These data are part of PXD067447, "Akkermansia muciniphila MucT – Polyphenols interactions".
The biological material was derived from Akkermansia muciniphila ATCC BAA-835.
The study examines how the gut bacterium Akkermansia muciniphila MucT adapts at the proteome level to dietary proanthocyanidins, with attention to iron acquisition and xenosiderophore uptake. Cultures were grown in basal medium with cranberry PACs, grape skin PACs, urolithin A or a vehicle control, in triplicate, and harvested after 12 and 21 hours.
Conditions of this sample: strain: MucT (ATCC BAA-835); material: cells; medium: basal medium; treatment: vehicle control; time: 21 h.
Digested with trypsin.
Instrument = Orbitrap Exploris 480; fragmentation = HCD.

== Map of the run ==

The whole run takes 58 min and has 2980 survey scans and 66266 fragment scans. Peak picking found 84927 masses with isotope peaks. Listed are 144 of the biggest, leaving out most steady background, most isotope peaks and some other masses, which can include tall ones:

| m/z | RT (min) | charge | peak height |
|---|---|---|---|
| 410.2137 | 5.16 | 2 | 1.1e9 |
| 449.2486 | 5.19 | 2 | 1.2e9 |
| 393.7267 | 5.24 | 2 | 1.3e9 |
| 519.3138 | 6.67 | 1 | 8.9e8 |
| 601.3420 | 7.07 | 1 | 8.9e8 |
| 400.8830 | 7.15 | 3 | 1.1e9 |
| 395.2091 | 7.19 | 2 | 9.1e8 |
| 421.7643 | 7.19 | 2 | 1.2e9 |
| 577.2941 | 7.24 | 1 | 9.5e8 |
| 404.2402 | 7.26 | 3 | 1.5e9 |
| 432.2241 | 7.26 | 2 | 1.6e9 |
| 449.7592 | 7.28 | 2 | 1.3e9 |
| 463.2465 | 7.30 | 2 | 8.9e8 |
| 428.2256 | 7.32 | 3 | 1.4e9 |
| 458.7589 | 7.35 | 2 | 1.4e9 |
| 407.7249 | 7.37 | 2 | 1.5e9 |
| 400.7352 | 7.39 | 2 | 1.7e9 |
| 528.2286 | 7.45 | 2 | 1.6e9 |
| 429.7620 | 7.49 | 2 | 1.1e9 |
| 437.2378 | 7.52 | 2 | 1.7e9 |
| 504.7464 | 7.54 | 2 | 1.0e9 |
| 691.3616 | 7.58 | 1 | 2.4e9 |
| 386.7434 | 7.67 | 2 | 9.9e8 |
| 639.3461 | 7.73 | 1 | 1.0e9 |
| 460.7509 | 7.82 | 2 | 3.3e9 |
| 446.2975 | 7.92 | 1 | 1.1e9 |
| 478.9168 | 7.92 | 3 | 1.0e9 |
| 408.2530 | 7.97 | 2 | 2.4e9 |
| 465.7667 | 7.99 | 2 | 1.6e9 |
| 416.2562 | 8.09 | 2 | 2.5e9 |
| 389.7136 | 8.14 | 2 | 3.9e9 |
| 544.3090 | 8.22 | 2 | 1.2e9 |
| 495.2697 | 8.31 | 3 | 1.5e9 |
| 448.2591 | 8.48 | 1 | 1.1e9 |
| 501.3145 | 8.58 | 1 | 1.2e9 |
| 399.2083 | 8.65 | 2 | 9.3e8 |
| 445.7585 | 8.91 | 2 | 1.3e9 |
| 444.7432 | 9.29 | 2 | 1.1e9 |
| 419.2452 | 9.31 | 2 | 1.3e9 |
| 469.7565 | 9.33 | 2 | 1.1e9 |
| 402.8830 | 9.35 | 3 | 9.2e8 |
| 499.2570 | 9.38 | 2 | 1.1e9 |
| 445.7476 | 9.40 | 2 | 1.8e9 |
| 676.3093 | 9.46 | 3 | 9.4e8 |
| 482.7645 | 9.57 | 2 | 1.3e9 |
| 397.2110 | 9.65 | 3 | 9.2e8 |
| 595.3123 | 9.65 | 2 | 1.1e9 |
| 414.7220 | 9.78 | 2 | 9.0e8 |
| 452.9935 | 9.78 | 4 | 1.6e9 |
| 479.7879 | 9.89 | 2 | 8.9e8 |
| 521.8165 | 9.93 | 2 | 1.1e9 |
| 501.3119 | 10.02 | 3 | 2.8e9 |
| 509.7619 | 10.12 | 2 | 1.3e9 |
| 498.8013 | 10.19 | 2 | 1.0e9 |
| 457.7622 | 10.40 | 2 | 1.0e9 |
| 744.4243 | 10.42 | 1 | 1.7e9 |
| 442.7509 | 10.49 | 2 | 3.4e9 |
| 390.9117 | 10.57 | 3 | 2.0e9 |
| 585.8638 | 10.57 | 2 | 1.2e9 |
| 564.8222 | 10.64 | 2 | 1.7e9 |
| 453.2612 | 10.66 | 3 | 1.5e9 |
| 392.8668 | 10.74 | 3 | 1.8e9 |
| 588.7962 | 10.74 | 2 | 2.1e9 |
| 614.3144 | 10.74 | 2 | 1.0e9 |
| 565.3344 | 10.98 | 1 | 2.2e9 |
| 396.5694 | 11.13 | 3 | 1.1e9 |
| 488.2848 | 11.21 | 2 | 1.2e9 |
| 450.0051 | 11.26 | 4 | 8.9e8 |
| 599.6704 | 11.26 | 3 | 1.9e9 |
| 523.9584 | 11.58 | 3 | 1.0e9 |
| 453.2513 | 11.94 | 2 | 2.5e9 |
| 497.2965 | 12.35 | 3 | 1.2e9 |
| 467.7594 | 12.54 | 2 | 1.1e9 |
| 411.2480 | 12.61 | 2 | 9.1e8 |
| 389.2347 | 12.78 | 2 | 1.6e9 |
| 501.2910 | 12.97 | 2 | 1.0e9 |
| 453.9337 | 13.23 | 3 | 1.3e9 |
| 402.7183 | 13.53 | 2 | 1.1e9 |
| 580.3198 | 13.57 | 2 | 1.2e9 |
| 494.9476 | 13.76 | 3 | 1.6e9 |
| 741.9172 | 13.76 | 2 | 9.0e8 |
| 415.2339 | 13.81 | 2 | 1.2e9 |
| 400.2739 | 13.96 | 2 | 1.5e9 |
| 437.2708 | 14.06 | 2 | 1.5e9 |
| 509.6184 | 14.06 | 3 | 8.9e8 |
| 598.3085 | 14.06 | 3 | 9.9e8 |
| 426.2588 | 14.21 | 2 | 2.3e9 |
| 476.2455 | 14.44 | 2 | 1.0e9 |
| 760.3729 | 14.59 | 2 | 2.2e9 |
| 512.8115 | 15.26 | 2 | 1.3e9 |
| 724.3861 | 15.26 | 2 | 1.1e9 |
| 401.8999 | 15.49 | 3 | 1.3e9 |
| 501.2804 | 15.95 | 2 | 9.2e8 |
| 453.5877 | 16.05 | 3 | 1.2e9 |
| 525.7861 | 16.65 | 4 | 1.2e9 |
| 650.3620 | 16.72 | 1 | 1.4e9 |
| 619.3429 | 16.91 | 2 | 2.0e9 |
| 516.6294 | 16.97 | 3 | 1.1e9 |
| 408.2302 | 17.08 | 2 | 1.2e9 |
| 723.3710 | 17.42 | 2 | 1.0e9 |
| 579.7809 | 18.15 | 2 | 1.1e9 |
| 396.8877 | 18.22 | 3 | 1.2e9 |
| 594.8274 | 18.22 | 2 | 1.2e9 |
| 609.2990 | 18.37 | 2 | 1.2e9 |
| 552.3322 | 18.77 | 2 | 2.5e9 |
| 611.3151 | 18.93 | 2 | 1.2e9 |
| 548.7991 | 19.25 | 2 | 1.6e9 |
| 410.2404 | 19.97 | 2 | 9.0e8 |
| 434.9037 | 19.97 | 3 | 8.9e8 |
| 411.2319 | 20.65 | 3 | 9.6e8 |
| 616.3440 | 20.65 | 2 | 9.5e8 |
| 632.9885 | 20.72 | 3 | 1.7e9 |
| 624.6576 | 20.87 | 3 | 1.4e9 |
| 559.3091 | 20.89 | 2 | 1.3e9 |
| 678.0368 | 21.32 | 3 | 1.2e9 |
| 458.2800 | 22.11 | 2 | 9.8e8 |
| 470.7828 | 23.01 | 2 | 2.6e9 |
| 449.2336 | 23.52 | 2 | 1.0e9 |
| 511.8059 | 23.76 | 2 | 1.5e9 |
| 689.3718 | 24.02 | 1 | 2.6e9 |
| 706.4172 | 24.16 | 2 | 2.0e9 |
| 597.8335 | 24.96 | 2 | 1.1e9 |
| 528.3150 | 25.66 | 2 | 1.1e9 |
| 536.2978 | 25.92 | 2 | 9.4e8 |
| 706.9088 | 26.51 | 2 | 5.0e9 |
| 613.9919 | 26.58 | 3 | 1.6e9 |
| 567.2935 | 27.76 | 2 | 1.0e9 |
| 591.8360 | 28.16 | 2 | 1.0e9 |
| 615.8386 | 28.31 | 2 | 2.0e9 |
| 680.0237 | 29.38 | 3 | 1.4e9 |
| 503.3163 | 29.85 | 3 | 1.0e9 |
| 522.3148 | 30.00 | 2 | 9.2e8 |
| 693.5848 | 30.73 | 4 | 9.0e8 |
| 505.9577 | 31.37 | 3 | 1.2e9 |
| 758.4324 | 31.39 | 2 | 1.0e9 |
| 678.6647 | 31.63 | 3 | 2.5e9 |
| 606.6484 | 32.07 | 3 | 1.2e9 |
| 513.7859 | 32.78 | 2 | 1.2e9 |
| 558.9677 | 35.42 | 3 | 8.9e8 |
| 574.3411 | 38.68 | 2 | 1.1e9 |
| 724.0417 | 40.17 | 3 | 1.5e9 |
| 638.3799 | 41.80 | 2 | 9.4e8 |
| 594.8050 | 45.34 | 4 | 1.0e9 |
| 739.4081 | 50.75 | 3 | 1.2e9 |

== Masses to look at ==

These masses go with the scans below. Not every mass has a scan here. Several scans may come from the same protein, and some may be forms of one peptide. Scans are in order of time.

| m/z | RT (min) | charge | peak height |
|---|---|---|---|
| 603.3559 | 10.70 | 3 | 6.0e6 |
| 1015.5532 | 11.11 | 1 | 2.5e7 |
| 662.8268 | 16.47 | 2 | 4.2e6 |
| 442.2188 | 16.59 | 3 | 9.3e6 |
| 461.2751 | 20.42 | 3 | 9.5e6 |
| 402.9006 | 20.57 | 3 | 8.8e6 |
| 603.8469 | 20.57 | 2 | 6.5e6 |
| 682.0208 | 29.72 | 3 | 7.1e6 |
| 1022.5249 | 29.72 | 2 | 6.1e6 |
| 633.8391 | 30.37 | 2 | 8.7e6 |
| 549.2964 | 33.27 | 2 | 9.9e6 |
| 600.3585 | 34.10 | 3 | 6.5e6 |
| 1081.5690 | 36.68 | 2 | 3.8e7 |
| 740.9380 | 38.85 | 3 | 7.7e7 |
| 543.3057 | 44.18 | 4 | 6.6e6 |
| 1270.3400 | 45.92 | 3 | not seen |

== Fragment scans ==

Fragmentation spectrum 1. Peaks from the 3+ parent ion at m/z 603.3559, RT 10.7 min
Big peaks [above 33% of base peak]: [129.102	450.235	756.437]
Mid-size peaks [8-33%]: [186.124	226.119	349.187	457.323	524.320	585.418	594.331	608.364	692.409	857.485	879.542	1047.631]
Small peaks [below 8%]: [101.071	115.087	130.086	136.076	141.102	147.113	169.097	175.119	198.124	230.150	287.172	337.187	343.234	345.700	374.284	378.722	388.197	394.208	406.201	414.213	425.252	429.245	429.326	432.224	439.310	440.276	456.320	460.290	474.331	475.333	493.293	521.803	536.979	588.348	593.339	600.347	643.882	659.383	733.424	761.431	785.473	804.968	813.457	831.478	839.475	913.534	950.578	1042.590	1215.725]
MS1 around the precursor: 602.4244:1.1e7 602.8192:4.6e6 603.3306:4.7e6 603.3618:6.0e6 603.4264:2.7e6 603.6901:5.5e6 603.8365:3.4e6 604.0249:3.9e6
Peak assignments:
y1 +K	147.113
y10 2+	643.882
y11 2+ +P	692.409
b4	425.252
b14 2+	831.478
y1-H2O	129.102
y1-NH3	130.086
a1	101.071
Putative peptide: QAPKPRK[Acetyl]QRSSLLEK (80%)
Protein: Dermcidin (DCD, P81605, Homo sapiens), a common contaminant, if the peptide is right
Likely co-fragmented peptide: YGKTPAQTALR [z=2] - y1 175.119, b3 349.187, b4 450.235, y4 460.290, y5 588.348, y6 659.383, y7 756.437, y8 857.485

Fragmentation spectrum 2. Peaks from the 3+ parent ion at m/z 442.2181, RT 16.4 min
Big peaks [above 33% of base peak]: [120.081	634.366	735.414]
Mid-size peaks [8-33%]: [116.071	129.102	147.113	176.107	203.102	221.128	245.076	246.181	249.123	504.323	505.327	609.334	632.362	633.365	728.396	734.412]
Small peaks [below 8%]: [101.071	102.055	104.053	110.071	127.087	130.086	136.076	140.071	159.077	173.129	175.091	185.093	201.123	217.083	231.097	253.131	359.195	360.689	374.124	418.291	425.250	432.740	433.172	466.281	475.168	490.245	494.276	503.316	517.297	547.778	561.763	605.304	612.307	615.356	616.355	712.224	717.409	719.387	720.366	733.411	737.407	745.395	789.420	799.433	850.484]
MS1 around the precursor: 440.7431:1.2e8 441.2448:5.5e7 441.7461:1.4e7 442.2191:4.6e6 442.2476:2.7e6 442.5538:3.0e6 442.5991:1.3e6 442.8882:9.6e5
Peak assignments:
y6	728.396
y7 +A	799.433
y11 2+	612.307
b2 +TG	159.077
immonium E	102.055
immonium H	110.071
Putative peptide: TGETHAPDDLIR (85%)
Protein: Transcription-repair-coupling factor (mfd, A0AAX0WQL0)

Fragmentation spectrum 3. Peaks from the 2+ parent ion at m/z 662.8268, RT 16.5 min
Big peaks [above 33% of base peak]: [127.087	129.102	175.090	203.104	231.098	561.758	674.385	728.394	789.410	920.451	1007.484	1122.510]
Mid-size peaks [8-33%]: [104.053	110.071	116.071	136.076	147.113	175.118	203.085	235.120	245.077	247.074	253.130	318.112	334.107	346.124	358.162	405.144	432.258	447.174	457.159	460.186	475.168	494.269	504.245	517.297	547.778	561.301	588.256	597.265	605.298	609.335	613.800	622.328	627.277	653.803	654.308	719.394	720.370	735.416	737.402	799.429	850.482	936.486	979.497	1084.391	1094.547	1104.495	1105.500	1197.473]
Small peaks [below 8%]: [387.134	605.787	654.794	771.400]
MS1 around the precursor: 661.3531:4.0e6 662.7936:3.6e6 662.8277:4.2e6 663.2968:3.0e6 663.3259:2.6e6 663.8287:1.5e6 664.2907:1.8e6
Peak assignments:
y1 +R	175.118
y6	728.394
y7 +A	799.429
y8 +H	936.486
b6	597.265
p-NH3 2+	654.308
immonium H	110.071
Putative peptide: TGETHAPDDLIR (55%) / TEGTHAPDDLIR (35%)
Protein: Transcription-repair-coupling factor (mfd, A0AAX0WQL0), if the peptide is right
Likely co-fragmented peptide: AMDSMDLEREK [z=2] - y1 147.113, b2 203.085, b3 318.112, b4 405.144, y3 432.258, y4 561.301, y5 674.385, y6 789.410, y7 920.451, y8 1007.484, y9 1122.510

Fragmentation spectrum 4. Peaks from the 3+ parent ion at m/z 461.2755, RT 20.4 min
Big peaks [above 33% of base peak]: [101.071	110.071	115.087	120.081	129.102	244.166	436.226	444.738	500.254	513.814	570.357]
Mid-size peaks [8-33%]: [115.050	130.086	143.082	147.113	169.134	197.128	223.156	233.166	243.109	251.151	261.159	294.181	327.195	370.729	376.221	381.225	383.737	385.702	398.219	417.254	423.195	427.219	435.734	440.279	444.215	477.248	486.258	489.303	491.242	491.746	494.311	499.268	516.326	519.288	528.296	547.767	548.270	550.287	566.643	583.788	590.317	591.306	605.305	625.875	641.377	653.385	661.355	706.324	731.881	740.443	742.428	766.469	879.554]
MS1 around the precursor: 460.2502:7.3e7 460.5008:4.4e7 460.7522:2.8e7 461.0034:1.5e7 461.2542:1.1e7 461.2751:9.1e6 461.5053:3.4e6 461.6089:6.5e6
Peak assignments:
y1 +K	147.113
y4 +NRV	516.326
y5 +H	653.385
y5 2+	327.195
y6 +L	766.469
y6 2+	383.737
y7 +L	879.554
y7 2+	440.279
y8 2+ +F	513.814
y9 2+ +I	570.357
b2 +GG	115.050
b3 +Q	243.109
y1-H2O	129.102
y1-NH3	130.086
y10-NH3 2+	625.875
immonium Q	101.071
immonium H	110.071
immonium F	120.081
Putative peptide: GGQIFLLHNRVK (99%)
Protein: Transcription-repair-coupling factor (mfd, A0AAX0WQL0)

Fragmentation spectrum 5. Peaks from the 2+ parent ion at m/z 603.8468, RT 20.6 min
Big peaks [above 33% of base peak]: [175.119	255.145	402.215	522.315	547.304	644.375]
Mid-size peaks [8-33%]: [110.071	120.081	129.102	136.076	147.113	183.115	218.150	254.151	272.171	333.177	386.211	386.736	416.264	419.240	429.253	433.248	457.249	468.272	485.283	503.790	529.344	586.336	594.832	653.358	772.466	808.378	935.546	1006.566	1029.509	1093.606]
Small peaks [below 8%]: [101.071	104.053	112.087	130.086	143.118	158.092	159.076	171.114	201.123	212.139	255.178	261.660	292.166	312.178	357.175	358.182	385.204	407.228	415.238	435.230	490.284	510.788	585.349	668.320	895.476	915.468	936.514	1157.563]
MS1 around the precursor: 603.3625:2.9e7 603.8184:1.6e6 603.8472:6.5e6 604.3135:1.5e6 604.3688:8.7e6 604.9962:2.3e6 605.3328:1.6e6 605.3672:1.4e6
Peak assignments:
y1 +R	175.119
y4 +AAV	416.264
y5 +L	529.344
y6 +D	644.375
y7 +K	772.466
y7 2+	386.736
y8 +Y	935.546
y8 2+	468.272
y9 +A	1006.566
y9 2+	503.790
y10 +S	1093.606
y10 2+	547.304
b2 +IS	201.123
b4 +AY	435.230
y1-NH3	158.092
b2-H2O	183.115
b3-H2O	254.151
a4	407.228
p-H2O 2+	594.832
immonium R-NH3	112.087
immonium Y	136.076
Putative peptide: ISAYKDLAAVR (99%)
Protein: Transcription-repair-coupling factor (mfd, A0AAX0WQL0)

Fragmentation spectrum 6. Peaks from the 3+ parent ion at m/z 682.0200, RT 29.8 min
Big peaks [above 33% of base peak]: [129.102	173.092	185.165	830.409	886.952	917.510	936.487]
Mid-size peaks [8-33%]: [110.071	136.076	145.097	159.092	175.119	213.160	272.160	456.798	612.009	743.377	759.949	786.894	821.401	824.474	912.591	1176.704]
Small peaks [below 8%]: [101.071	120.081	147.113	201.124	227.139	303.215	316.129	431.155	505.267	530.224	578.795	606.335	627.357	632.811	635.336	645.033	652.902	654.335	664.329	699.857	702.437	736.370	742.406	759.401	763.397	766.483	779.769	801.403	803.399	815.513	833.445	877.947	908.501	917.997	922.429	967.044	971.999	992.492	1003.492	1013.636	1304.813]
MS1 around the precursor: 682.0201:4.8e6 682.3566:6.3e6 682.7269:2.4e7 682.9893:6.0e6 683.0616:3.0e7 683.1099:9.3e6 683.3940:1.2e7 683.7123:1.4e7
Peak assignments:
y1 +R	175.119
y5	505.267
y10 2+	578.795
y11 2+ +L	635.336
y12 2+ +E	699.857
y13 2+ +S	743.377
y14 2+ +S	786.894
y15 2+ +S	830.409
y16 2+ +L	886.952
y17 2+ +V	936.487
y18 2+ +A	971.999
b2 +TA	173.092
b3 +V	272.160
y9-NH3	992.492
y15-H2O 2+	821.401
y16-H2O 2+	877.947
a2	145.097
internal VL-CO	185.165
internal LS	201.124
internal VL	213.160
immonium Q	101.071
immonium F	120.081
immonium Y	136.076
Putative peptide: TAVLSSSELFGRYQSATAR (99%)
Protein: Transcription-repair-coupling factor (mfd, A0AAX0WQL0)

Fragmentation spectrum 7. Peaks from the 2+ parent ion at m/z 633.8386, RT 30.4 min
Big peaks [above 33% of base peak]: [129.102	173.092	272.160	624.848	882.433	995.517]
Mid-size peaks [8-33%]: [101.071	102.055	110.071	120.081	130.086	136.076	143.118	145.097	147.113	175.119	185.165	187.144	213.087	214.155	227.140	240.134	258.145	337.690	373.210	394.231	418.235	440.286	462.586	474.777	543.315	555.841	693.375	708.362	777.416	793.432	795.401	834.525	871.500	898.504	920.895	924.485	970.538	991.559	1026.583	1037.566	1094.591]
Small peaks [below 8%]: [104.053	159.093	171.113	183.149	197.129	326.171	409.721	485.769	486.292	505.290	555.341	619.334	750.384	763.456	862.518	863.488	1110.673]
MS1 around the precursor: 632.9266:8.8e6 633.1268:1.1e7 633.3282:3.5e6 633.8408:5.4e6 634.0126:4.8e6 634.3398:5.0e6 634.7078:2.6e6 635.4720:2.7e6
Against scan 6, this peptide measures about 777.38 Da lighter. Recurring here: that scan's b2, b3 and y1.
Peak assignments:
y1 +R	175.119
y6	708.362
y7 +S	795.401
y8 +S	882.433
y9 +L	995.517
y10 +V	1094.591
b2 +TA	173.092
b3 +V	272.160
a2	145.097
immonium E	102.055
immonium F	120.081
Putative peptide: TAVLSSSELFGR (99%)
Protein: Transcription-repair-coupling factor (mfd, A0AAX0WQL0)

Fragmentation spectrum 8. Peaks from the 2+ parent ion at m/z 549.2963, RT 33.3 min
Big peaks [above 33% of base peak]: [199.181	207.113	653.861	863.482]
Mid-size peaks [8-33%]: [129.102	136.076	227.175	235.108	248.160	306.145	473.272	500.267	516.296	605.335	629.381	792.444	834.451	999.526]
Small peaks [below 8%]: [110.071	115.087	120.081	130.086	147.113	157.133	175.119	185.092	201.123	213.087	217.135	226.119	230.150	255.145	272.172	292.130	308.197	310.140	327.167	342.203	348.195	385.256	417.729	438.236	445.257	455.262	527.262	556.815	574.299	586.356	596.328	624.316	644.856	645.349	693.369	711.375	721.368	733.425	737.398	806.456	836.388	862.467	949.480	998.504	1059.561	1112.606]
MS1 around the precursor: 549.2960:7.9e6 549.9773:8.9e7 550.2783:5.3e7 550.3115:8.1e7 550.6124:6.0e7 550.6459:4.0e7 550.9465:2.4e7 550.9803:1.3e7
Peak assignments:
y1 +R	175.119
y2 +P	272.172
y3 +L	385.256
y4 +M	516.296
y5 +L	629.381
y6 +Y	792.444
y7 +A	863.482
b2 +AY	235.108
b3 +A	306.145
y2-NH3	255.145
a2	207.113
internal AYL	348.195
immonium Y	136.076
Putative peptide: AYAYLMLPR (99%)
Protein: Transcription-repair-coupling factor (mfd, A0AAX0WQL0)
Likely co-fragmented peptide: LLDPPLHEFLPQTK [z=3] - y1 147.113, b2 227.175, y2 248.160, b3 342.203, y4 473.272, y5 586.356, y6 733.425, y7 862.467, y8 999.526, y9 1112.606

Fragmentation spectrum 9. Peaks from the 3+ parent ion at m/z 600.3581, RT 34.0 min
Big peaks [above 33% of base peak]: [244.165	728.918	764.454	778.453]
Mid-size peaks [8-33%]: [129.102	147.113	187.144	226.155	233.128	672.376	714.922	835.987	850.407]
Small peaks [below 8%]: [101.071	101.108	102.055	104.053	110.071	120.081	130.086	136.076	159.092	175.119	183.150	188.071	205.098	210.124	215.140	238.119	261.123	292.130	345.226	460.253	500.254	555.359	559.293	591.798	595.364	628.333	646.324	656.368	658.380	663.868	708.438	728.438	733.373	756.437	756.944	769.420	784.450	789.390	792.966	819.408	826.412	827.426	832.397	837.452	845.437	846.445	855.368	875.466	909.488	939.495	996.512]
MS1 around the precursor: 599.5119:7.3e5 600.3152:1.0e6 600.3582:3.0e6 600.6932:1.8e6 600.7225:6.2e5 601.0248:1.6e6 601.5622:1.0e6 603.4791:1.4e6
Peak assignments:
y1 +K	147.113
y2 +P	244.165
y12 2+	728.438
y13 2+ +E	792.966
b2 +TI	215.140
b7	875.466
b11 2+	672.376
b12 2+ +L	728.918
b13 2+ +V	778.453
y1-H2O	129.102
y1-NH3	130.086
y2-H2O	226.155
y13-NH3 2+	784.450
b11-NH3 2+	663.868
a2	187.144
immonium Q	101.071
immonium K	101.108
immonium E	102.055
immonium F	120.081
Putative peptide: TIELFRDRIQALVPK (99%)
Protein: Transcription-repair-coupling factor (mfd, A0AAX0WQL0)

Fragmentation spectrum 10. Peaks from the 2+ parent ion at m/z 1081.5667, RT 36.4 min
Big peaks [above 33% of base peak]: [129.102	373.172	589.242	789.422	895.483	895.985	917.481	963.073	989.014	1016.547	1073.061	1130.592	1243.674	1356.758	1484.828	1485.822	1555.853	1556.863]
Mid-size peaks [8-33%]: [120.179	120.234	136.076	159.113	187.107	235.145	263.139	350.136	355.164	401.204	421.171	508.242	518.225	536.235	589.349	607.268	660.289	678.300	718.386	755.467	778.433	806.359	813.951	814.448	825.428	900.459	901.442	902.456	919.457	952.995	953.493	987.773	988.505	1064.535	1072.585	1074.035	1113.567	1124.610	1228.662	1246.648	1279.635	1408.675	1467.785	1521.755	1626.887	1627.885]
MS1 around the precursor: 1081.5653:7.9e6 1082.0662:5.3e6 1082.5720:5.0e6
Peak assignments:
y6	718.386
y7 +A	789.422
y8 +Q	917.481
y9 +V	1016.547
y10 +N	1130.592
y11 +L	1243.674
y12 +L	1356.758
y13 +Q	1484.828
y14 +A	1555.853
y14 2+	778.433
y15 +A	1626.887
y15 2+	813.951
y16 2+ +Y	895.483
y17 2+ +D	952.995
y18 2+ +A	988.505
b2 +SV	187.107
b4 +AD	373.172
b5 +Y	536.235
b6 +A	607.268
b8 +AQ	806.359
b9 +L	919.457
y1-H2O	129.102
y8-NH3	900.459
y10-NH3	1113.567
y13-NH3	1467.785
b4-H2O	355.164
b5-H2O	518.225
b9-H2O	901.442
a2	159.113
a5	508.242
p-NH3 2+	1073.061
internal ADY	350.136
internal ADYA	421.171
immonium Y	136.076
y15 2+ iso1	814.448
y16 2+ iso1	895.985
y18 2+ iso1	989.014
y13 iso1	1485.822
y14 iso1	1556.863
y15 iso1	1627.885
Putative peptide: SVADYAAQLLNVQAERQTGK (99%)
Protein: Transcription-repair-coupling factor (mfd, A0AAX0WQL0)

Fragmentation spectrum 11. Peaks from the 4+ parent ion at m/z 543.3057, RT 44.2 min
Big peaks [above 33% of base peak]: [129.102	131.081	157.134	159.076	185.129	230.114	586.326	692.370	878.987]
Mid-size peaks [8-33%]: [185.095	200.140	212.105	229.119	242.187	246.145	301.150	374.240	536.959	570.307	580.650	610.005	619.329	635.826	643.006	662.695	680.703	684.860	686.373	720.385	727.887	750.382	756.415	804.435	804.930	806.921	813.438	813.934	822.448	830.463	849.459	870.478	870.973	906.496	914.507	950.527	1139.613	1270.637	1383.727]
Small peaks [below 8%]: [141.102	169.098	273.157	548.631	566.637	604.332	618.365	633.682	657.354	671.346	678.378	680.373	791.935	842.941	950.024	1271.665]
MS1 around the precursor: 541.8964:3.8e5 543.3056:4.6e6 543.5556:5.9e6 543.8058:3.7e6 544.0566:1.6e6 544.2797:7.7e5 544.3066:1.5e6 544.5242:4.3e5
Peak assignments:
y2 +NI	246.145
y3 +K	374.240
y5 +ML	618.365
y14 2+	830.463
y15 2+ +P	878.987
y15 3+	586.326
y16 2+ +A	914.507
y16 3+	610.005
y17 2+ +A	950.024
y17 3+	633.682
y18 3+ +S	662.695
y19 3+ +A	686.373
b2 +LA	185.129
b19 3+	680.373
y2-NH3	229.119
y15-NH3 2+	870.478
a2	157.134
internal ASA-H2O	212.105
internal ASA	230.114
internal ASAA	301.150
b19 3+ iso1	680.703
y15-NH3 2+ iso1	870.973
y17 2+ iso1	950.527
Putative peptide: LASAAPADKLRETLDMLKNI (99%)
Protein: Transcription-repair-coupling factor (mfd, A0AAX0WQL0)

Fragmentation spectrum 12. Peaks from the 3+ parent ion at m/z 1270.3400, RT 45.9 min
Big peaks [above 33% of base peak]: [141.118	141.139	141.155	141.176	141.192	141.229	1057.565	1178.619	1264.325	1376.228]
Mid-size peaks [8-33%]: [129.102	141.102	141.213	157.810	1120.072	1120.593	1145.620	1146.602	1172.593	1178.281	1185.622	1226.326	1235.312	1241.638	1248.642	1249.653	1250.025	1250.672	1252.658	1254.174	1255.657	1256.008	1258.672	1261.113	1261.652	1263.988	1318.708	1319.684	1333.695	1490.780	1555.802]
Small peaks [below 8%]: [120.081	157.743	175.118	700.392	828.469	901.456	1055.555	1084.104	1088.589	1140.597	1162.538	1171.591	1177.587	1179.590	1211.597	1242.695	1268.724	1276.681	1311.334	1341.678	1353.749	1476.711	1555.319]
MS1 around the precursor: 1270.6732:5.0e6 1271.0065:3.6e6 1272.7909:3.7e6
Peak assignments: -
Putative peptide: unknown

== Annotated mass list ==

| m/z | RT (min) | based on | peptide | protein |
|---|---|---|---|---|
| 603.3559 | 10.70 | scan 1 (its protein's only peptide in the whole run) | QAPKPRK[Acetyl]QRSSLLEK (uncertain) | DCD of Homo sapiens, a contaminant, if the peptide is right (rests on one peptide) |
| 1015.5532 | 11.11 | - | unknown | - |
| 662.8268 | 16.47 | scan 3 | TGETHAPDDLIR (uncertain) | mfd, if the peptide is right |
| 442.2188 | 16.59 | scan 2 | TGETHAPDDLIR | mfd |
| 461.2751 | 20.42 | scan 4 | GGQIFLLHNRVK | mfd |
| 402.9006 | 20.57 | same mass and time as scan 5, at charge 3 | ISAYKDLAAVR | mfd |
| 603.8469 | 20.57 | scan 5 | ISAYKDLAAVR | mfd |
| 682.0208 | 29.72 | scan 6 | TAVLSSSELFGRYQSATAR | mfd |
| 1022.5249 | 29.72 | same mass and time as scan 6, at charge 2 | TAVLSSSELFGRYQSATAR | mfd |
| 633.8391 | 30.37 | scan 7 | TAVLSSSELFGR | mfd |
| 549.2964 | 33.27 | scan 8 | AYAYLMLPR | mfd |
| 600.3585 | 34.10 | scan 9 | TIELFRDRIQALVPK | mfd |
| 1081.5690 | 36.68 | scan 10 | SVADYAAQLLNVQAERQTGK | mfd |
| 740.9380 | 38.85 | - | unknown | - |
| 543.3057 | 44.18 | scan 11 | LASAAPADKLRETLDMLKNI | mfd |
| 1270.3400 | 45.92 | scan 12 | unknown | - |

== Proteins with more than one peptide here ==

- Scans 2, 4, 5, 6, 7, 8, 9, 10 and 11: 9 peptides of Transcription-repair-coupling factor (mfd, A0AAX0WQL0). These scans cover residues 151-162, 364-382, 484-503, 733-759, 834-842, 960-970 and 1039-1058 of its 1058 residues. Scan 3 may belong here too.